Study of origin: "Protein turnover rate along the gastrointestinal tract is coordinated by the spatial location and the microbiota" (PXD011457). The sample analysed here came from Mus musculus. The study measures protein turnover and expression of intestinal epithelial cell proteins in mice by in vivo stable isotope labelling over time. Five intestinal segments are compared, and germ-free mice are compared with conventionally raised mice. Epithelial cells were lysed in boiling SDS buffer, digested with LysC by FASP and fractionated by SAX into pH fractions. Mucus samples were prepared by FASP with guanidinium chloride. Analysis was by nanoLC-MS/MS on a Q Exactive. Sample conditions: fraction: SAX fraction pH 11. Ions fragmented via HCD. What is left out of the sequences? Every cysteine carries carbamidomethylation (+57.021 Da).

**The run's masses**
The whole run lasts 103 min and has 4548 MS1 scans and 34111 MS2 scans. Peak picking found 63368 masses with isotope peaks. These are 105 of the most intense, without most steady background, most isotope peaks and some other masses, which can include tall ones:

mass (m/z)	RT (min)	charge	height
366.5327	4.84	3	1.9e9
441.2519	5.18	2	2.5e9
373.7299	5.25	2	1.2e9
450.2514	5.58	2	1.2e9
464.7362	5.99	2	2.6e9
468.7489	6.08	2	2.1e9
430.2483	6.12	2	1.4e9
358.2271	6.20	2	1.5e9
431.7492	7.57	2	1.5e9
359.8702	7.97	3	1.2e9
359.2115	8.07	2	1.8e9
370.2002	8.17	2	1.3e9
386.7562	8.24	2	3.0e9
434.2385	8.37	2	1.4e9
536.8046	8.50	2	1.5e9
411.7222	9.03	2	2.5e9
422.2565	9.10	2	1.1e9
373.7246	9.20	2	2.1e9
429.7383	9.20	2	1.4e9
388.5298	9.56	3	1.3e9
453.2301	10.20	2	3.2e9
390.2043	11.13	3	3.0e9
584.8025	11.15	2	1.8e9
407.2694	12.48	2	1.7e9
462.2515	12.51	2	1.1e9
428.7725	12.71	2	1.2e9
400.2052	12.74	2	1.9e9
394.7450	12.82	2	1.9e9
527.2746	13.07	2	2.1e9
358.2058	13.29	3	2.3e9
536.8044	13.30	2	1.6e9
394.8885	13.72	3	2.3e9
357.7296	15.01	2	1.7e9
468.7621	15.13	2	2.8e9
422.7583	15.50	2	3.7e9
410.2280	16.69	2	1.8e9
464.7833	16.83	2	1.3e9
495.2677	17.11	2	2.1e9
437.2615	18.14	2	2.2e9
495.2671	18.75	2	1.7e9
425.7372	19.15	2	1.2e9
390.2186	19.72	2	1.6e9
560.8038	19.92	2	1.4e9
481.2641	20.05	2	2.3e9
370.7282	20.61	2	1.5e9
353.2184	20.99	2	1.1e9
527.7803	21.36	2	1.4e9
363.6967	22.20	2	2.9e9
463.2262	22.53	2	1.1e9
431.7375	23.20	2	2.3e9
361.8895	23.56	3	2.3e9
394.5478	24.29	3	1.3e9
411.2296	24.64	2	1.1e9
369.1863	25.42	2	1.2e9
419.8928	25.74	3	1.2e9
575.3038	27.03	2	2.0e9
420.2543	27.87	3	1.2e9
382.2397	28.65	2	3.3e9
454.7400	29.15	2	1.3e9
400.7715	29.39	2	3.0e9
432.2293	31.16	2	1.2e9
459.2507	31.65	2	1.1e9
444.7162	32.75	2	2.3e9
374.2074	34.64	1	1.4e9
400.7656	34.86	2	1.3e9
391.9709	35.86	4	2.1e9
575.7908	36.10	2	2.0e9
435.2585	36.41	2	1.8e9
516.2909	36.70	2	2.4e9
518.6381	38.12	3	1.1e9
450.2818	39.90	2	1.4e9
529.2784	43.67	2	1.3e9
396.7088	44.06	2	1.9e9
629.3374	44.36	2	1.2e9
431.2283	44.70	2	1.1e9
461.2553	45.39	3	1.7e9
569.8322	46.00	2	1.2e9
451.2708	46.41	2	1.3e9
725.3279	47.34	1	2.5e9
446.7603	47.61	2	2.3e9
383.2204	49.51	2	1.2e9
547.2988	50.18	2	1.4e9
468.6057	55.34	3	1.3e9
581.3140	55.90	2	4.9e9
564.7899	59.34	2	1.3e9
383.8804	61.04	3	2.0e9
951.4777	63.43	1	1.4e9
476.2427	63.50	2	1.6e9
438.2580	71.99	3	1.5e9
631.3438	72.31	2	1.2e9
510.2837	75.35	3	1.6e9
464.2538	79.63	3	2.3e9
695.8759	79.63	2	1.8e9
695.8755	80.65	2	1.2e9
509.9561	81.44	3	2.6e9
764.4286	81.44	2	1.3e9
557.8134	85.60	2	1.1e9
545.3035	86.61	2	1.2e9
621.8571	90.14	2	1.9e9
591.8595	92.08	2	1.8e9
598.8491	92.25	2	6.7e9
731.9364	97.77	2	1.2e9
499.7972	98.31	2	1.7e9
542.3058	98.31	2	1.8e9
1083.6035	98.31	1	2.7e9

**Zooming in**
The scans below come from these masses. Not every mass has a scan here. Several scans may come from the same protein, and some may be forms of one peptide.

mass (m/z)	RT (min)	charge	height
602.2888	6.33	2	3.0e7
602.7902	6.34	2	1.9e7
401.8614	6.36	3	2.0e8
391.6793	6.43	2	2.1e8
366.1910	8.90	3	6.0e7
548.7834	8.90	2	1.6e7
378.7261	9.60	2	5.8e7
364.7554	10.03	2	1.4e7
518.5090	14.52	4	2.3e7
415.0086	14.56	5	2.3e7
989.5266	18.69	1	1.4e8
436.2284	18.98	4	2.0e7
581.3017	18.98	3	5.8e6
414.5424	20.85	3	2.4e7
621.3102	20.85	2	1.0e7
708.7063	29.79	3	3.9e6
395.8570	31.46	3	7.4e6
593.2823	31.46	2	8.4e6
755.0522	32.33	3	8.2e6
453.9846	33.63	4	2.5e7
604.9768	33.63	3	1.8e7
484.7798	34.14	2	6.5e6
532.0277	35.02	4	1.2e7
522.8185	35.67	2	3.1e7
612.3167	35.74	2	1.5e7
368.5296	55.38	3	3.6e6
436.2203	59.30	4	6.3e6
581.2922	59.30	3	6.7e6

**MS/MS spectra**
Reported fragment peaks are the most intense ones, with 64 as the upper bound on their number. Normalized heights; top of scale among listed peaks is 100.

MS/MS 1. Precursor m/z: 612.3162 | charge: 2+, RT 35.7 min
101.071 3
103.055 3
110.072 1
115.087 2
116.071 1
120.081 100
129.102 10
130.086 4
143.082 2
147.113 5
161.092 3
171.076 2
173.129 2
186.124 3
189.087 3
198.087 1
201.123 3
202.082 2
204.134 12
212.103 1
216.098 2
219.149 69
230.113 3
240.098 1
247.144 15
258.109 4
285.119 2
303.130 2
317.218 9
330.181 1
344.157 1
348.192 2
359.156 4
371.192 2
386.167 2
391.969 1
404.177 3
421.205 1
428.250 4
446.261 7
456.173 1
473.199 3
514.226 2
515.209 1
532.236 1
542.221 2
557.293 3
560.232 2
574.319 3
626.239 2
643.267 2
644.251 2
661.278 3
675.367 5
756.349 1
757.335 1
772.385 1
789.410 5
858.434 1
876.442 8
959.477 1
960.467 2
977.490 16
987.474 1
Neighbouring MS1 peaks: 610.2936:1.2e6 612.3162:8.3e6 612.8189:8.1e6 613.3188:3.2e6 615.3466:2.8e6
Assignments: y1 +K = 147.113 | y2 +G = 204.134 | y3 +L = 317.218 | y4 +E = 446.261 | y5 +Q = 574.319 | y6 +T = 675.367 | y7 +N = 789.410 | y8 +S = 876.442 | y9 +T = 977.490 | b2 +FV = 247.144 | b3 +T = 348.192 | y1-H2O = 129.102 | y1-NH3 = 130.086 | y2-H2O = 186.124 | y4-H2O = 428.250 | y5-NH3 = 557.293 | y7-NH3 = 772.385 | y8-H2O = 858.434 | y9-H2O = 959.477 | y9-NH3 = 960.467 | b3-H2O = 330.181 | b5-NH3 = 532.236 | a2 = 219.149 | int(TS-CO) = 161.092 | int(TS-H2O) = 171.076 | int(VT-CO) = 173.129 | int(TS) = 189.087 | int(NT-H2O) = 198.087 | int(VT) = 201.123 | int(SN) = 202.082 | int(TQ-H2O) = 212.103 | int(NT) = 216.098 | int(TQ) = 230.113 | int(QE-H2O) = 240.098 | int(QE) = 258.109 | int(TSN-H2O) = 285.119 | int(TSN) = 303.130 | int(NTQ) = 344.157 | int(TQE) = 359.156 | int(QEL) = 371.192 | int(TSNT) = 404.177 | int(NTQE) = 473.199 | immonium Q = 101.071 | immonium F = 120.081
Peptide: FVTSNTQELGK - 0.99
Protein: Serrate RNA effector molecule homolog (Srrt, Q99MR6)

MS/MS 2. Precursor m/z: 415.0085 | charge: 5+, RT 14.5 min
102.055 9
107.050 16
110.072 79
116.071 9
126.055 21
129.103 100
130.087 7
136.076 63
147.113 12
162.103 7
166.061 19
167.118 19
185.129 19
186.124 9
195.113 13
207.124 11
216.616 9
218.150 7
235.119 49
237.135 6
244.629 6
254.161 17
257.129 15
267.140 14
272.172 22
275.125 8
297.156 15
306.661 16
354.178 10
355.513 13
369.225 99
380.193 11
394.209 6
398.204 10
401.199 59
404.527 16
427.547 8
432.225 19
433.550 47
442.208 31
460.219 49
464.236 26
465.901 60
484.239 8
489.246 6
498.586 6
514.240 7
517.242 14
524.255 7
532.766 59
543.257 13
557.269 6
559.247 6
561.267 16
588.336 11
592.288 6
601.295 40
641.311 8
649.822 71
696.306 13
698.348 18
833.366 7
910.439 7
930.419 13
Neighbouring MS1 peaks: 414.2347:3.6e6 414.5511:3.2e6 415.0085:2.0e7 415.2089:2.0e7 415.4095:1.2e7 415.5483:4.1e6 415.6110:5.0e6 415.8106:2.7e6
Assignments: y1 +P = 116.071 | y2 +R = 272.172 | y3 +P = 369.225 | y8++ = 464.236 | y9++ +H = 532.766 | y9+++ = 355.513 | y10++ +H = 601.295 | y10+++ = 401.199 | y11++ +P = 649.822 | y11+++ = 433.550 | y12++ +P = 698.348 | y12+++ = 465.901 | y2-H2O = 254.161 | y8-NH3 = 910.439 | y9-NH3++ = 524.255 | y10-H2O++ = 592.288 | y11-NH3++ = 641.311 | b3-H2O = 297.156 | b4-H2O = 460.219 | b5-H2O = 561.267 | a1 = 102.055 | int(PP-CO) = 167.118 | int(GK) = 186.124 | int(PP) = 195.113 | int(PH-CO) = 207.124 | int(PH) = 235.119 | int(HH) = 275.125 | immonium H = 110.072 | immonium Y = 136.076
Peptide: EGKYTPPPHHSGREEPRP - 0.90
Protein: NADH dehydrogenase [ubiquinone] iron-sulfur protein 5 (Ndufs5, Q99LY9)

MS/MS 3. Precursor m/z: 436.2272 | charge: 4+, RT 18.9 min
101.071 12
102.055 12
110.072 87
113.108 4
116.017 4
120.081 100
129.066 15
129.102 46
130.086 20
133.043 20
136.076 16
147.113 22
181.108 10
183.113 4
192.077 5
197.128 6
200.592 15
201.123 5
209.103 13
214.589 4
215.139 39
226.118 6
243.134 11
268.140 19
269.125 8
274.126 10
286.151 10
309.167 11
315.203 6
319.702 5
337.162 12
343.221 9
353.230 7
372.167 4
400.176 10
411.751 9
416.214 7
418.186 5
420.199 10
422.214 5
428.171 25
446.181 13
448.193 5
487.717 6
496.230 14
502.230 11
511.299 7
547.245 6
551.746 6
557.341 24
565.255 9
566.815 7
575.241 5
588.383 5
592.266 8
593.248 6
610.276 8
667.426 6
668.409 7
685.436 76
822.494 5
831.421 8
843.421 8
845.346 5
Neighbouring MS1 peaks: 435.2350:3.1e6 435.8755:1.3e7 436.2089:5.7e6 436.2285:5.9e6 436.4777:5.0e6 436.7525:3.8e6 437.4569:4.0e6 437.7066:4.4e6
Assignments: y1 +K = 147.113 | y5 = 588.383 | y6 +P = 685.436 | y6++ = 343.221 | y7 +H = 822.494 | y7++ = 411.751 | y10++ +GAA = 511.299 | b2 +ER = 286.151 | b3 +C = 446.181 | b4 +F = 593.248 | y1-H2O = 129.102 | y1-NH3 = 130.086 | y3-H2O = 315.203 | y6-H2O = 667.426 | y6-NH3 = 668.409 | y11-NH3++ = 566.815 | b2-H2O = 268.140 | b2-NH3 = 269.125 | b3-H2O = 428.171 | b3-H2O++ = 214.589 | b4-H2O = 575.241 | a1 = 102.055 | a3 = 418.186 | a4 = 565.255 | int(GA) = 129.066 | int(AH-CO) = 181.108 | int(PV) = 197.128 | int(AH) = 209.103 | int(GAAH) = 337.162 | int(PVR) = 353.230 | int(RCFQ) = 592.266 | immonium Q = 101.071 | immonium H = 110.072 | immonium F = 120.081 | immonium C(cam) = 133.043
Peptide: ERCFQGAAHPVRVSK - 0.99
Protein: 2'-5'-oligoadenylate synthase 1A (Oas1a, P11928)

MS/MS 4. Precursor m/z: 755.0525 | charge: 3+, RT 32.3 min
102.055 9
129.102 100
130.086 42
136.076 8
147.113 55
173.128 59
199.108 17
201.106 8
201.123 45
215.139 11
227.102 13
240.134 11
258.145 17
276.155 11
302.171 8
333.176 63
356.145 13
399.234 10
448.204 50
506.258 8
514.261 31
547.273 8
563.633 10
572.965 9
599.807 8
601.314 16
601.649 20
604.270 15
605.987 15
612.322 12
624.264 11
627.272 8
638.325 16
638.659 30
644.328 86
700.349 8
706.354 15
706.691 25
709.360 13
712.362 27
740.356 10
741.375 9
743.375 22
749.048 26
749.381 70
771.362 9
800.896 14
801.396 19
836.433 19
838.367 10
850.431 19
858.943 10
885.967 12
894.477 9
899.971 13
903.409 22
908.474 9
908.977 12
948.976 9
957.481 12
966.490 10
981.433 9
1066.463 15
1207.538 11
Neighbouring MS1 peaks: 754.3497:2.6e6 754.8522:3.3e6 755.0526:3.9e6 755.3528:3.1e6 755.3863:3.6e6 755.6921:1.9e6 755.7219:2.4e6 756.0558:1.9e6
Assignments: no ion series assigned
Peptide: not identified

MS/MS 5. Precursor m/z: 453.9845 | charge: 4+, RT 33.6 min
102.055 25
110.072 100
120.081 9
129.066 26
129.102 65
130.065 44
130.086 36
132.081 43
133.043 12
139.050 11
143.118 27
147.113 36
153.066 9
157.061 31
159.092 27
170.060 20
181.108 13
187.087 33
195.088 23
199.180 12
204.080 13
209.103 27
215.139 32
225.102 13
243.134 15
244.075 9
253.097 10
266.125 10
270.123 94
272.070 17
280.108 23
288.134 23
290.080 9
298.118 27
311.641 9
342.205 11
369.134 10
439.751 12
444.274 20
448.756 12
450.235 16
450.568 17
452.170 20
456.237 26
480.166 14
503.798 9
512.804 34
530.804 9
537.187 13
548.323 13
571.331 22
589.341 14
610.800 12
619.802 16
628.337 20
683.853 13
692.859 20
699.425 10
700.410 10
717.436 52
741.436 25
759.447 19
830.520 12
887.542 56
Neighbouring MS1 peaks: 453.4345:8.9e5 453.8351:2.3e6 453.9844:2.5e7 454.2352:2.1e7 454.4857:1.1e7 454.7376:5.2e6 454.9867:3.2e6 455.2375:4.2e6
Assignments: y1 +K = 147.113 | y7 = 717.436 | y8 +I = 830.520 | y9 +G = 887.542 | y9++ = 444.274 | y10++ +H = 512.804 | y10+++ = 342.205 | y11++ +A = 548.323 | y12++ +C = 628.337 | y13++ +E = 692.859 | y1-H2O = 129.102 | y1-NH3 = 130.086 | y7-H2O = 699.425 | y7-NH3 = 700.410 | y10-H2O++ = 503.798 | y13-H2O++ = 683.853 | b2-H2O = 298.118 | a1 = 102.055 | a2 = 288.134 | int(AHG) = 266.125 | int(CAH) = 369.134 | immonium H = 110.072 | immonium C(cam) = 133.043 | immonium W = 159.092
Peptide: EWIECAHGIGGTRAKK - 0.99
Protein: NADH dehydrogenase [ubiquinone] iron-sulfur protein 5 (Ndufs5, Q99LY9)

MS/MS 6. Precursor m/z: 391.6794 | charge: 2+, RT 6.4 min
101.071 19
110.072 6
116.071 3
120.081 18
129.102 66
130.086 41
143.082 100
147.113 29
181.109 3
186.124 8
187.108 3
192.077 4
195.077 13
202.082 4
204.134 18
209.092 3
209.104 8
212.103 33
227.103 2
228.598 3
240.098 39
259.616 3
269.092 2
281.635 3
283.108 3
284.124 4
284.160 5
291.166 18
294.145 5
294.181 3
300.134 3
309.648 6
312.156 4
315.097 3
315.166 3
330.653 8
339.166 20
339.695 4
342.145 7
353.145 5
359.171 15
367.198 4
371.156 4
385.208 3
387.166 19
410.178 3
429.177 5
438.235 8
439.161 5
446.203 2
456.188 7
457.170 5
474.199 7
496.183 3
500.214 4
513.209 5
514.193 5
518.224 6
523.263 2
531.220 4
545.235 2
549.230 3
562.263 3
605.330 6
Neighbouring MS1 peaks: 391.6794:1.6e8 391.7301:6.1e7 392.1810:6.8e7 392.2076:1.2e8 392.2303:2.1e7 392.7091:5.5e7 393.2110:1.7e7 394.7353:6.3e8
Assignments: no ion series assigned
Peptide: no reliable match

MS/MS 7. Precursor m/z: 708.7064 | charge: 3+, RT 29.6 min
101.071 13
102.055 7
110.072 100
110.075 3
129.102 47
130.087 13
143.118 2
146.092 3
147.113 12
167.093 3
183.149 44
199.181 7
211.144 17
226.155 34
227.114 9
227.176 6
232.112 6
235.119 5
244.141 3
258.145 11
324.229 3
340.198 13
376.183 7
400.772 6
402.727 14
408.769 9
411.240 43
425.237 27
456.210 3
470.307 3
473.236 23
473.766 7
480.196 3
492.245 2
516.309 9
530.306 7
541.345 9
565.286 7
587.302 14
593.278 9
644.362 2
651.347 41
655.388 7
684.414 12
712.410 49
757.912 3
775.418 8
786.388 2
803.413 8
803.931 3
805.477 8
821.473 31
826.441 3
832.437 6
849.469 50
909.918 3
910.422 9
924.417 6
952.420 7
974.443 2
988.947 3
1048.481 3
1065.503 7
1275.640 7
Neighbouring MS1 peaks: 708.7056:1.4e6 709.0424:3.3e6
Assignments: y3 +KND = 376.183 | y4 +P = 473.236 | y8 = 952.420 | y9 +L = 1065.503 | y11 +PI = 1275.640 | b2 +SR = 244.141 | b4 +LL = 470.307 | b5 +A = 541.345 | b6 +N = 655.388 | b7 +G = 712.410 | b8 +H = 849.469 | b8++ = 425.237 | b9++ +P = 473.766 | b10++ +I = 530.306 | b14++ = 757.912 | b15++ +H = 826.441 | y4-NH3 = 456.210 | y9-NH3 = 1048.481 | b2-NH3 = 227.114 | b3-NH3 = 340.198 | b8-NH3 = 832.437 | a7 = 684.414 | a8 = 821.473 | int(PI-CO) = 183.149 | int(LL-CO) = 199.181 | int(PI) = 211.144 | int(PK) = 226.155 | int(LL) = 227.176 | int(HP) = 235.119 | int(PIL) = 324.229 | int(NNNH) = 480.196 | immonium H = 110.072
Peptide: SRLLANGHPILNNNHPKND - 0.99
Protein: Ceramide synthase 2 (Cers2, Q924Z4)

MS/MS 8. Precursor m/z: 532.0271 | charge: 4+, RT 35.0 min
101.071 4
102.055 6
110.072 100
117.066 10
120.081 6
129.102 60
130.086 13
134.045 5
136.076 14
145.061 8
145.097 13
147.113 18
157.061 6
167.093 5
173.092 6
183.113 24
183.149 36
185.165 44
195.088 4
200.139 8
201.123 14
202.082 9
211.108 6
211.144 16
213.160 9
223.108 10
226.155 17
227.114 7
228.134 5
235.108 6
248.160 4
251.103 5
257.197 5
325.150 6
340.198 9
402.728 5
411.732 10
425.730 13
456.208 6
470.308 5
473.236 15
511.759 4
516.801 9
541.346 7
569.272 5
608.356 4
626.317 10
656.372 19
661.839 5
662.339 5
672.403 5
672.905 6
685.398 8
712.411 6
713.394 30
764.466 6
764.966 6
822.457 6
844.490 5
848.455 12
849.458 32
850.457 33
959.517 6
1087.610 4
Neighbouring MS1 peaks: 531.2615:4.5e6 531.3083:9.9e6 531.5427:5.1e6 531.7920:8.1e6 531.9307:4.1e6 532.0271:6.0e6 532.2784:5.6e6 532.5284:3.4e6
Compared with scan 7, the neutral mass is about 0.98 Da heavier. Shared peaks include scan 7's b4, b5 and y4. Shifted by that mass, divided by the ion's charge: scan 7's b6 to 656.372, b7 to 713.394, b8 to 850.457, b8++ to 425.730.
Assignments: y1 +D = 134.045 | y4 +PKN = 473.236 | b4 = 470.308 | b5 +A = 541.346 | b6 +N(+0.98) = 656.372 | b7 +G = 713.394 | b8 +H = 850.457 | b8++ = 425.730 | y4-NH3 = 456.208 | b2-NH3 = 227.114 | b3-NH3 = 340.198 | a7 = 685.398 | a8 = 822.457 | immonium H = 110.072
Peptide: SRLLAN(+0.98)GHPILNNNHPKND - 0.90
Protein: Ceramide synthase 2 (Cers2, Q924Z4)

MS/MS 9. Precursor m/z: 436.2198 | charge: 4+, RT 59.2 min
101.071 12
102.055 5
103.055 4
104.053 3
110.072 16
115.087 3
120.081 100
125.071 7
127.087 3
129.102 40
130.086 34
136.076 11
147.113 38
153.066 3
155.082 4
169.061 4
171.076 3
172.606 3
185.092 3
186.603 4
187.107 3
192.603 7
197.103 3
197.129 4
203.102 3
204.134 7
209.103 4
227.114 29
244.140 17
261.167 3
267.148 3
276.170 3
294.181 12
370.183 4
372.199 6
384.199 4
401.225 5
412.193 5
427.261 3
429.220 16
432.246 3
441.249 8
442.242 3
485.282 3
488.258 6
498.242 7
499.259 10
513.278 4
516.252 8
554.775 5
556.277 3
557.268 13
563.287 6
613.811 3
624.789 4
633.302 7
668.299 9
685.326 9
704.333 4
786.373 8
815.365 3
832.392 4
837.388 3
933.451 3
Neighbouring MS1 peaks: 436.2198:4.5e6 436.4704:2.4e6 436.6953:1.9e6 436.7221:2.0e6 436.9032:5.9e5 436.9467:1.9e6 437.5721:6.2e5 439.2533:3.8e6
Assignments: y1 +K = 147.113 | y2 +F = 294.181 | y3 +F = 441.249 | y4 +D = 556.277 | y8++ = 499.259 | y9++ +Q = 563.287 | y10++ +T = 613.811 | b2 +SR = 244.140 | b3 +Q = 372.199 | b3++ = 186.603 | b4 +G = 429.220 | b5 +S = 516.252 | y1-H2O = 129.102 | y1-NH3 = 130.086 | y2-H2O = 276.170 | y9-NH3++ = 554.775 | b2-NH3 = 227.114 | b4-NH3 = 412.193 | b5-H2O = 498.242 | a4 = 401.225 | a5 = 488.258 | int(GRLD) = 442.242 | immonium Q = 101.071 | immonium F = 120.081
Peptide: SRQGSTQGRLDDFFK - 0.99
Protein: Flap endonuclease 1 (Fen1, P39749)

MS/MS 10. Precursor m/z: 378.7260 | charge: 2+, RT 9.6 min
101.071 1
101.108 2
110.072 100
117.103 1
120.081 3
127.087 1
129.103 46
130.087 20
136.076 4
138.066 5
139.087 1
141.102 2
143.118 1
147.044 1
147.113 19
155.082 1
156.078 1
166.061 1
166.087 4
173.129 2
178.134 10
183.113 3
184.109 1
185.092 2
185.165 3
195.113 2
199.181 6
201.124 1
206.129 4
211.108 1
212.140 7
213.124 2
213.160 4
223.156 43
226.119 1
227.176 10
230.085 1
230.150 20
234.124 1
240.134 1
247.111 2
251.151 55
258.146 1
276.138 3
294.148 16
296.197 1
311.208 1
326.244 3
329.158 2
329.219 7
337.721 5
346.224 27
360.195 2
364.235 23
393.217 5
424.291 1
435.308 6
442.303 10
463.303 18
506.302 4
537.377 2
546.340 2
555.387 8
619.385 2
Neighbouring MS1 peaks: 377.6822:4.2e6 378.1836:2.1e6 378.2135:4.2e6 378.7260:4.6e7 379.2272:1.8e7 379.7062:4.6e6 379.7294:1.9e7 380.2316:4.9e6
Assignments: no ion series assigned
Peptide: unidentified

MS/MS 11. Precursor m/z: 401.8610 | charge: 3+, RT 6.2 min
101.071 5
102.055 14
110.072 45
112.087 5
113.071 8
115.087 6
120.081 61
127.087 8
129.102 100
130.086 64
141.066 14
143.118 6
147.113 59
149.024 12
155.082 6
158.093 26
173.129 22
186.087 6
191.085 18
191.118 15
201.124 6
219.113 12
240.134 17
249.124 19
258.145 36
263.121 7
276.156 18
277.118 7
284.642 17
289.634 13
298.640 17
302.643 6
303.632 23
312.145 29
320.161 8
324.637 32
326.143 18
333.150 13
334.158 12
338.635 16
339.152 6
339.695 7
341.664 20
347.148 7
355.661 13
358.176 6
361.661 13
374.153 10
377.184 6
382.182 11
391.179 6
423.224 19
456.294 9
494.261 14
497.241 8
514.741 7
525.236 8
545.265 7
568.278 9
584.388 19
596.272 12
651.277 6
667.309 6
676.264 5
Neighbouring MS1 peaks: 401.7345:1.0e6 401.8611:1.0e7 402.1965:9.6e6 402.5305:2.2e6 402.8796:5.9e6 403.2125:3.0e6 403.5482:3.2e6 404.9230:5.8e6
Assignments: y1 +K = 147.113 | y2 +E = 276.156 | y3 +F = 423.224 | y4 +A = 494.261 | y9++ = 545.265 | b2 +NA = 186.087 | b6++ = 355.661 | b7++ +A = 391.179 | y1-H2O = 129.102 | y1-NH3 = 130.086 | y2-H2O = 258.145 | b6-NH3++ = 347.148 | a2 = 158.093 | int(ARCH) = 525.236 | immonium E = 102.055 | immonium H = 110.072 | immonium R-NH3 = 112.087 | immonium F = 120.081
Peptide: NAARCHAFEK - 0.99
Protein: NADH dehydrogenase [ubiquinone] iron-sulfur protein 5 (Ndufs5, Q99LY9)

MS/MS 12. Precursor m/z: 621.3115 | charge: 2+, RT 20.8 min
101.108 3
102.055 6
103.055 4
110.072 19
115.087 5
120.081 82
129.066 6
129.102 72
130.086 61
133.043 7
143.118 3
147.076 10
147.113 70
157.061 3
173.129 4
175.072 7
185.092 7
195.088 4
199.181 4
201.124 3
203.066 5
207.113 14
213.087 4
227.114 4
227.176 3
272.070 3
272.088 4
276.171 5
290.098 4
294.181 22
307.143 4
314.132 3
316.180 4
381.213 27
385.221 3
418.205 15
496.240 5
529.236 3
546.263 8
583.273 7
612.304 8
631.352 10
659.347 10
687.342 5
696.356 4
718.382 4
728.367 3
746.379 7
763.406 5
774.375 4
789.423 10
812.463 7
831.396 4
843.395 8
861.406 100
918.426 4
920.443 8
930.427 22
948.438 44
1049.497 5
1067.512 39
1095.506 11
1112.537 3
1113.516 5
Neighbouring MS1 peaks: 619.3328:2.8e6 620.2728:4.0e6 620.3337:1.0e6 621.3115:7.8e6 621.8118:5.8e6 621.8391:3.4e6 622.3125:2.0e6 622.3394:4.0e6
Assignments: y1 +K = 147.113 | y2 +F = 294.181 | y3 +S = 381.213 | y4 +D = 496.240 | y5 +S = 583.273 | y6 +L = 696.356 | b2 +SS = 175.072 | b4 +SR = 418.205 | b5 +Q = 546.263 | b6 +L = 659.347 | b7 +S = 746.379 | b8 +D = 861.406 | b9 +S = 948.438 | b10 +F = 1095.506 | y1-H2O = 129.102 | y1-NH3 = 130.086 | y2-H2O = 276.171 | b2-H2O = 157.061 | b5-NH3 = 529.236 | b7-H2O = 728.367 | b8-H2O = 843.395 | b9-H2O = 930.427 | a2 = 147.076 | a6 = 631.352 | a7 = 718.382 | a9 = 920.443 | a10 = 1067.512 | p-H2O++ = 612.304 | int(LS-CO) = 173.129 | int(LS) = 201.124 | int(SD) = 203.066 | int(SDS-H2O) = 272.088 | int(SDS) = 290.098 | immonium K = 101.108 | immonium F = 120.081
Peptide: SSSRQLSDSFK - 0.99
Protein: FACT complex subunit SSRP1 (Ssrp1, Q08943)

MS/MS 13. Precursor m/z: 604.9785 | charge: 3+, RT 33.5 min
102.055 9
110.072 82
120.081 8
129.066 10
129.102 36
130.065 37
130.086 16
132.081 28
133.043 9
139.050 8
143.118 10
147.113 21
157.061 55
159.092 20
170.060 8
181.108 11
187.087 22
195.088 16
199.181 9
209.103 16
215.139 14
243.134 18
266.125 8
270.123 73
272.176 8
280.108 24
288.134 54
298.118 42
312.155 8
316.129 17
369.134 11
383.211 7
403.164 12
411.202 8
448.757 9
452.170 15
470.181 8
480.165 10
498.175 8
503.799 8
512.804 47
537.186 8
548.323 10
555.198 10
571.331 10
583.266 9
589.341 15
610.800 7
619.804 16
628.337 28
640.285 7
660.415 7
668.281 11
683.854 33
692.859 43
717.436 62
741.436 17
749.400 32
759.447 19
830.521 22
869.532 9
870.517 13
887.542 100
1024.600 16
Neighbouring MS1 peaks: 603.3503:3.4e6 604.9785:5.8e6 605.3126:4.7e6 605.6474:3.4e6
Same neutral mass as scan 5, in a different charge state and at about the same time. Shared peaks include scan 5's y1, y7, y8, y9, y10++, y11++, y12++ and y13++.
Assignments: y1 +K = 147.113 | y6 = 660.415 | y7 +G = 717.436 | y8 +I = 830.521 | y9 +G = 887.542 | y10 +H = 1024.600 | y10++ = 512.804 | y11++ +A = 548.323 | y12++ +C = 628.337 | y13++ +E = 692.859 | y14++ +I = 749.400 | b2 +EW = 316.129 | y1-H2O = 129.102 | y1-NH3 = 130.086 | y9-H2O = 869.532 | y9-NH3 = 870.517 | y10-H2O++ = 503.799 | y13-H2O++ = 683.854 | b2-H2O = 298.118 | b3-H2O = 411.202 | a1 = 102.055 | a2 = 288.134 | int(AH-CO) = 181.108 | int(HG) = 195.088 | int(AH) = 209.103 | int(IE-CO) = 215.139 | int(IE) = 243.134 | int(AHG) = 266.125 | int(CAH) = 369.134 | int(IEC) = 403.164 | int(ECAH) = 498.175 | immonium H = 110.072 | immonium C(cam) = 133.043 | immonium W = 159.092
Peptide: EWIECAHGIGGTRAKK - 0.99
Protein: NADH dehydrogenase [ubiquinone] iron-sulfur protein 5 (Ndufs5, Q99LY9)

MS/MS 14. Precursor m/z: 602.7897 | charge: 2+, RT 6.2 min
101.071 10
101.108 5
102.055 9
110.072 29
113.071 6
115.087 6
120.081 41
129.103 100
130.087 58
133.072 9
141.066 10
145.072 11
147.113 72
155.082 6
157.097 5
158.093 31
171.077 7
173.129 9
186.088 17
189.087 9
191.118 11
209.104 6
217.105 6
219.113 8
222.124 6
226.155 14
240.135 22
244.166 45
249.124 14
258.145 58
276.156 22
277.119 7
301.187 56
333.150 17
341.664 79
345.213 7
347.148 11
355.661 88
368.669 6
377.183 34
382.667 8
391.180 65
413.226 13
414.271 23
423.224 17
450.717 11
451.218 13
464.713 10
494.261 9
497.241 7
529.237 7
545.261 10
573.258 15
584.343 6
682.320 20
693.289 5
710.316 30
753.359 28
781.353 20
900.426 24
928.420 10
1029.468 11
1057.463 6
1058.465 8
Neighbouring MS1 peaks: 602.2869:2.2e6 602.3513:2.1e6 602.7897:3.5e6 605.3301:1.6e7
Assignments: y1 +K = 147.113 | y2 +E = 276.156 | y3 +F = 423.224 | y4 +A = 494.261 | y9++ = 545.261 | b2 +NA = 186.088 | b4 +AR = 413.226 | b5 +C = 573.258 | b6 +H = 710.316 | b6++ = 355.661 | b7 +A = 781.353 | b7++ = 391.180 | b8 +F = 928.420 | b8++ = 464.713 | b9 +E = 1057.463 | b9++ = 529.237 | y1-H2O = 129.103 | y1-NH3 = 130.087 | y2-H2O = 258.145 | b6-NH3 = 693.289 | b6-NH3++ = 347.148 | b7-NH3++ = 382.667 | a2 = 158.093 | a6 = 682.320 | a7 = 753.359 | a8 = 900.426 | a9 = 1029.468 | int(AF-CO) = 191.118 | int(HA) = 209.104 | int(AF) = 219.113 | int(FE-CO) = 249.124 | int(FE) = 277.119 | immonium K = 101.108 | immonium E = 102.055 | immonium H = 110.072 | immonium F = 120.081 | b9 M+1 = 1058.465
Peptide: NAARCHAFEK isolated at M+1 - 0.99
Protein: NADH dehydrogenase [ubiquinone] iron-sulfur protein 5 (Ndufs5, Q99LY9)

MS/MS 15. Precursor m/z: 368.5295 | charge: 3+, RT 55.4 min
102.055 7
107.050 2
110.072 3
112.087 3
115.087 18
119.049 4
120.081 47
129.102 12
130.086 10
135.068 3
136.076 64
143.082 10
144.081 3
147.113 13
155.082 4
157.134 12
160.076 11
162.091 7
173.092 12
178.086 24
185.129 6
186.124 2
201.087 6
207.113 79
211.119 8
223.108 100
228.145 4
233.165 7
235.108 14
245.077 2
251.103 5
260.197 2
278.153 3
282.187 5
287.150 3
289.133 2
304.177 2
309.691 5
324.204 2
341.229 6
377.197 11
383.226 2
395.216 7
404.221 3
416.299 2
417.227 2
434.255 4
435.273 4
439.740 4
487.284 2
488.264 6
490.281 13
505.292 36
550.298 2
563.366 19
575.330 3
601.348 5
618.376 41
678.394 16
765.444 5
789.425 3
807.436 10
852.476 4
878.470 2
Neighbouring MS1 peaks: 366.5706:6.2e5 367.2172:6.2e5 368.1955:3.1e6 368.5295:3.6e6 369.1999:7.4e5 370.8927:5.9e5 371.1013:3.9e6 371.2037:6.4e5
Assignments: y1 +K = 147.113 | y2 +M = 278.153 | y3 +R = 434.255 | y4 +A = 505.292 | y5 +I = 618.376 | y5++ = 309.691 | y6 +F = 765.444 | y6++ = 383.226 | y7 +S = 852.476 | b2 +SY = 251.103 | y1-H2O = 129.102 | y1-NH3 = 130.086 | y3-NH3 = 417.227 | y4-H2O = 487.284 | y4-NH3 = 488.264 | y5-NH3 = 601.348 | a2 = 223.108 | int(IA-CO) = 157.134 | int(IA) = 185.129 | int(SF-CO) = 207.113 | int(AR) = 228.145 | int(SF) = 235.108 | int(IAR) = 341.229 | immonium R-NH3 = 112.087 | immonium F = 120.081 | immonium Y = 136.076
Peptide: SYSFIARMK isolated at M+1 - 0.99
Protein: Calcium homeostasis endoplasmic reticulum protein (Cherp, Q8CGZ0)

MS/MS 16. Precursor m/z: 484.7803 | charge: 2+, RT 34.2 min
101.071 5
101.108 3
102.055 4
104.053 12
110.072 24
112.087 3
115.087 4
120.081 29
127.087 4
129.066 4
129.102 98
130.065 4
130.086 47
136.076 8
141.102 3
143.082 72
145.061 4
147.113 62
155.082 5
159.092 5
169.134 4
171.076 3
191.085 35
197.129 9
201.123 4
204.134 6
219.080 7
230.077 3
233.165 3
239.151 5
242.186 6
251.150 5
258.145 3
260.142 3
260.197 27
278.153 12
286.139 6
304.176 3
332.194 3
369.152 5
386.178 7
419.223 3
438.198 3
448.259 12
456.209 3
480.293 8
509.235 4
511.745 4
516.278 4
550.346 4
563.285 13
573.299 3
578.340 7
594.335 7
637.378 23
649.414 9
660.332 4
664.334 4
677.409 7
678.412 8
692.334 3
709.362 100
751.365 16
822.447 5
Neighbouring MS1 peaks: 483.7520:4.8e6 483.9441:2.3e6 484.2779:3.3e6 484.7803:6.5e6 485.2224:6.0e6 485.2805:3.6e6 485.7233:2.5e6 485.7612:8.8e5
Assignments: y1 +K = 147.113 | y2 +I = 260.197 | b4 = 480.293 | b5 +N = 594.335 | b6 +D = 709.362 | b7 +I = 822.447 | y1-H2O = 129.102 | y1-NH3 = 130.086 | y2-H2O = 242.186 | b6-NH3 = 692.334 | a2 = 197.129 | int(RND) = 386.178 | immonium Q = 101.071 | immonium K = 101.108 | immonium R-NH3 = 112.087
Peptide: (-17.03)-QIVRNDIK - 0.95
Protein: Serrate RNA effector molecule homolog (Srrt, Q99MR6)
Probable co-eluting peptide: SMSTDGLMK, charge 2, m/z 485.22; its peaks: b2 = 219.080 | y2 = 278.153 | y4 = 448.259 | y5 = 563.285 | y6 = 664.334 | y7 = 751.365

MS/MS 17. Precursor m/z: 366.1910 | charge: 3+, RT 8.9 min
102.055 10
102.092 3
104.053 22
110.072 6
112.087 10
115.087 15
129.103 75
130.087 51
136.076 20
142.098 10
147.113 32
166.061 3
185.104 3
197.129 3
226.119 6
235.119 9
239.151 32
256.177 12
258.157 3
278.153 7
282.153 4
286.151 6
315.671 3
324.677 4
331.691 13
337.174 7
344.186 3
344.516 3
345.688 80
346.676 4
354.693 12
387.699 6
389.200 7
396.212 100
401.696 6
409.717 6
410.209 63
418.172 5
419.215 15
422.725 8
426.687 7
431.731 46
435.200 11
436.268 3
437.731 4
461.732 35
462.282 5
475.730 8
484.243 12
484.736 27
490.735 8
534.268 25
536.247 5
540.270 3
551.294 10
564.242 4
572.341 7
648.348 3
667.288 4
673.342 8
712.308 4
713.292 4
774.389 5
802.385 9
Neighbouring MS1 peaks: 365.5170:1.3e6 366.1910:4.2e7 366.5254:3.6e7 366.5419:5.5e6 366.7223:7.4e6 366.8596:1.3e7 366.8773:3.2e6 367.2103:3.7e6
Assignments: y1 +K = 147.113 | y2 +M = 278.153 | y4++ +RE = 282.153 | b2 +VR = 256.177 | b4 +YD = 534.268 | b5++ +R = 345.688 | b6++ +E = 410.209 | b7++ +M = 475.730 | y1-H2O = 129.103 | y1-NH3 = 130.087 | y7-NH3++ = 490.735 | b2-NH3 = 239.151 | b5-NH3 = 673.342 | b5-NH3++ = 337.174 | b6-NH3 = 802.385 | b6-NH3++ = 401.696 | int(RE-CO) = 258.157 | int(RE) = 286.151 | int(RYD) = 435.200 | int(YDRE) = 564.242 | immonium E = 102.055 | immonium M = 104.053 | immonium R-NH3 = 112.087 | immonium Y = 136.076
Peptide: VRYDREMK - 0.99
Protein: High mobility group protein B3 (Hmgb3, O54879)

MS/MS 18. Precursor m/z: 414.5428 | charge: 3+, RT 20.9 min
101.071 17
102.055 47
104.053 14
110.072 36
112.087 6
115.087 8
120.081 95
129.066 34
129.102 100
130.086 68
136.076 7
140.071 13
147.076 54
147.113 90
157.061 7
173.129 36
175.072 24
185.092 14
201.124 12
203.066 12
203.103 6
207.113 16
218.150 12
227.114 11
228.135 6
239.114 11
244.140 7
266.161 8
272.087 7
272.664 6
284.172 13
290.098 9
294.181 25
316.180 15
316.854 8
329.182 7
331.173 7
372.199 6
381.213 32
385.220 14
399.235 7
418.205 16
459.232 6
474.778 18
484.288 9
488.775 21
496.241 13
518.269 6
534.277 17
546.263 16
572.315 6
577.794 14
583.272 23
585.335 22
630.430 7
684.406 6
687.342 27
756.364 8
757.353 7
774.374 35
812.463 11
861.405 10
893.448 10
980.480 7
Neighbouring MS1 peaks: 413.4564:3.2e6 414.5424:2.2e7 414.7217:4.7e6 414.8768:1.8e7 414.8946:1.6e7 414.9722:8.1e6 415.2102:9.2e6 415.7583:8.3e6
Same neutral mass as scan 12, at another charge and at about the same time. Shared peaks include scan 12's b4, b5, b8, y1, y2, y3, y4 and y5.
Assignments: y1 +K = 147.113 | y2 +F = 294.181 | y3 +S = 381.213 | y4 +D = 496.241 | y5 +S = 583.272 | y9++ = 534.277 | y10++ +S = 577.794 | b2 +SS = 175.072 | b4 +SR = 418.205 | b5 +Q = 546.263 | b8 +LSD = 861.405 | y1-H2O = 129.102 | y1-NH3 = 130.086 | b2-H2O = 157.061 | a2 = 147.076 | a5 = 518.269 | int(LS-CO) = 173.129 | int(LS) = 201.124 | int(SD) = 203.066 | int(SR) = 244.140 | int(SDS-H2O) = 272.087 | int(SDS) = 290.098 | int(QLS) = 329.182 | int(SSR) = 331.173 | int(SRQ) = 372.199 | int(SSRQ) = 459.232 | immonium Q = 101.071 | immonium R-NH3 = 112.087 | immonium F = 120.081
Peptide: SSSRQLSDSFK - 0.99
Protein: FACT complex subunit SSRP1 (Ssrp1, Q08943)

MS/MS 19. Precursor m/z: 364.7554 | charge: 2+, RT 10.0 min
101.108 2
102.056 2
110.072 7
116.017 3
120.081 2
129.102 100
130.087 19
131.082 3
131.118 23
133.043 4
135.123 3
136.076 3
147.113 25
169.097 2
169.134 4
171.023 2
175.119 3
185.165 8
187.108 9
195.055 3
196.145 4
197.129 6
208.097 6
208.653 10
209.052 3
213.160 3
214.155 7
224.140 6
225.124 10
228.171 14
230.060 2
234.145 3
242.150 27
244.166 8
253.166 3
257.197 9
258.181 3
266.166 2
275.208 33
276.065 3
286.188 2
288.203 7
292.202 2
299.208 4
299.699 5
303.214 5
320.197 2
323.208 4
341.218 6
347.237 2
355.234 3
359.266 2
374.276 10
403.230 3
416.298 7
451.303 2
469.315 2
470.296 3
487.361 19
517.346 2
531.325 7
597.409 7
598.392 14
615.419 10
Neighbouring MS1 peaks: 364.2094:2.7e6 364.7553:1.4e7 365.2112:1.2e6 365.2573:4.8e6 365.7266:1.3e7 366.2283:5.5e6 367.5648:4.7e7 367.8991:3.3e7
Assignments: no ion series assigned
Peptide: not identified

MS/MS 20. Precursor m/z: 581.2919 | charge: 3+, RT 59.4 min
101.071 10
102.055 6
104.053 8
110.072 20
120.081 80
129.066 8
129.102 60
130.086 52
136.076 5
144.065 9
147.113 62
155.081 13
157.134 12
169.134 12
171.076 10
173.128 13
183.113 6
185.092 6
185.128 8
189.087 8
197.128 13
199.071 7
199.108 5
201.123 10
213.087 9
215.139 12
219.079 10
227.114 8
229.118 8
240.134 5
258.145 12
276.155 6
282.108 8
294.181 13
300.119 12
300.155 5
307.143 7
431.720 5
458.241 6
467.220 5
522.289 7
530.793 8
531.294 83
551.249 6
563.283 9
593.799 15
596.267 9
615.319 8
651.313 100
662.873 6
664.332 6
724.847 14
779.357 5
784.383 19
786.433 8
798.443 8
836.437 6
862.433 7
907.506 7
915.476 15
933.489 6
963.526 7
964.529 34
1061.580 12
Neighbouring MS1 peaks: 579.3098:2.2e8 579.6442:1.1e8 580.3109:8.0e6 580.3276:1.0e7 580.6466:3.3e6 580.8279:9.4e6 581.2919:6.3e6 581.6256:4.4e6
The same neutral mass as scan 9, in a different charge state and at about the same time. Shared peaks include that scan's y1, y2 and y9++.
Assignments: y1 +K = 147.113 | y2 +F = 294.181 | y6 = 784.383 | y9++ +QGR = 563.283 | b11++ = 593.799 | b12++ +D = 651.313 | b13++ +F = 724.847 | y1-H2O = 129.102 | y1-NH3 = 130.086 | b2-NH3 = 227.114 | immonium Q = 101.071 | immonium F = 120.081
Peptide: SRQGSTQGRLDDFFK - 0.90
Protein: Flap endonuclease 1 (Fen1, P39749)

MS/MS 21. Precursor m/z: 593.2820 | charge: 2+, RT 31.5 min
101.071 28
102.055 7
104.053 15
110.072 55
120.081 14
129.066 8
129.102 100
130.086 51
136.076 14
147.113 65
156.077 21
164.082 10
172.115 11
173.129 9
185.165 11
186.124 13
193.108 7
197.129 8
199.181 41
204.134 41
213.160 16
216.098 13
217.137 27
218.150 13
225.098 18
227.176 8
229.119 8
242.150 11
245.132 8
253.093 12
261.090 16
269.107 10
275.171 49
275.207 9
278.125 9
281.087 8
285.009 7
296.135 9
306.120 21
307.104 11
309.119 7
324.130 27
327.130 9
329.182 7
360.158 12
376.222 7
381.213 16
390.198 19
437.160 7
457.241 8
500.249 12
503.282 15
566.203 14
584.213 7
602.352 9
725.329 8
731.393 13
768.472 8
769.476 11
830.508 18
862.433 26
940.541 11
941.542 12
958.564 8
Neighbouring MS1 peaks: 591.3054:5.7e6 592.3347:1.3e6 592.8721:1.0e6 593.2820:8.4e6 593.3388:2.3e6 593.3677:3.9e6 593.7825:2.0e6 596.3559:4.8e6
Assignments: y1 +K = 147.113 | y2 +G = 204.134 | y3 +A = 275.171 | y4 +D = 390.198 | y5 +L = 503.282 | y6 +V = 602.352 | y7 +E = 731.393 | y8 +M = 862.433 | y9++ +H = 500.249 | b3 +AN(+0.98)H = 324.130 | b5 +ME = 584.213 | y1-H2O = 129.102 | y1-NH3 = 130.086 | y2-H2O = 186.124 | b3-H2O = 306.120 | b3-NH3 = 307.104 | b4-H2O = 437.160 | b5-H2O = 566.203 | a3 = 296.135 | int(AG-CO) = 101.071 | int(AG) = 129.066 | int(VL-CO) = 185.165 | int(VL) = 213.160 | int(N(+0.98)H-CO) = 225.098 | int(EV) = 229.119 | int(N(+0.98)H) = 253.093 | int(ME) = 261.090 | int(HM) = 269.107 | int(MEV) = 360.158 | immonium E = 102.055 | immonium M = 104.053 | immonium H = 110.072
Peptide: AN(+0.98)HMEVLDAGK - 0.98
Protein: Purine nucleoside phosphorylase (Pnp, P23492)

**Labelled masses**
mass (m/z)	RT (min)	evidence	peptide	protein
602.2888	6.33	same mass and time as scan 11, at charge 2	NAARCHAFEK	Ndufs5
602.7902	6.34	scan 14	NAARCHAFEK isolated at M+1	Ndufs5
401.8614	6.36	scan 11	NAARCHAFEK	Ndufs5
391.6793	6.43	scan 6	no label	-
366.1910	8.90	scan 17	VRYDREMK	Hmgb3
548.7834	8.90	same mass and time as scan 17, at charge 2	VRYDREMK	Hmgb3
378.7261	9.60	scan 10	no label	-
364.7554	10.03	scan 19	no label	-
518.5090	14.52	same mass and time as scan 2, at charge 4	EGKYTPPPHHSGREEPRP	Ndufs5
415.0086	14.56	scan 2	EGKYTPPPHHSGREEPRP	Ndufs5
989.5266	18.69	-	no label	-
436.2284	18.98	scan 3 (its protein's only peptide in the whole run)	ERCFQGAAHPVRVSK	Oas1a (rests on one peptide)
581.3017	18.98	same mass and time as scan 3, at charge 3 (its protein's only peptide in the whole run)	ERCFQGAAHPVRVSK	Oas1a (rests on one peptide)
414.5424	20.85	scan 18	SSSRQLSDSFK	Ssrp1
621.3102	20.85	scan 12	SSSRQLSDSFK	Ssrp1
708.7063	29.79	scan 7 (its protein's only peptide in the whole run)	SRLLANGHPILNNNHPKND	Cers2 (rests on one peptide)
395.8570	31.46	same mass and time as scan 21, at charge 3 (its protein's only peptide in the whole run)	AN(+0.98)HMEVLDAGK	Pnp (rests on one peptide)
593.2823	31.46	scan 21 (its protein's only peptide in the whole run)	AN(+0.98)HMEVLDAGK	Pnp (rests on one peptide)
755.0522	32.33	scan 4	no label	-
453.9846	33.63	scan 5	EWIECAHGIGGTRAKK	Ndufs5
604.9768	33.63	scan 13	EWIECAHGIGGTRAKK	Ndufs5
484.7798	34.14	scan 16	(-17.03)-QIVRNDIK	Srrt
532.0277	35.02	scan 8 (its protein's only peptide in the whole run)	SRLLAN(+0.98)GHPILNNNHPKND	Cers2 (rests on one peptide)
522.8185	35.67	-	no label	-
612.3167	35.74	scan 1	FVTSNTQELGK	Srrt
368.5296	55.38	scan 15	SYSFIARMK isolated at M+1	Cherp
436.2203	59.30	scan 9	SRQGSTQGRLDDFFK	Fen1
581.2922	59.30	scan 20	SRQGSTQGRLDDFFK	Fen1

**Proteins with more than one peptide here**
- Scans 1 and 16: 2 peptides of Serrate RNA effector molecule homolog (Srrt, Q99MR6). These scans cover residues 514-521 and 699-709 of its 875 residues.
- Scans 2, 5, 11, 13 and 14: 3 peptides of NADH dehydrogenase [ubiquinone] iron-sulfur protein 5 (Ndufs5, Q99LY9). These scans cover residues 29-54 and 89-106 of its 106 residues.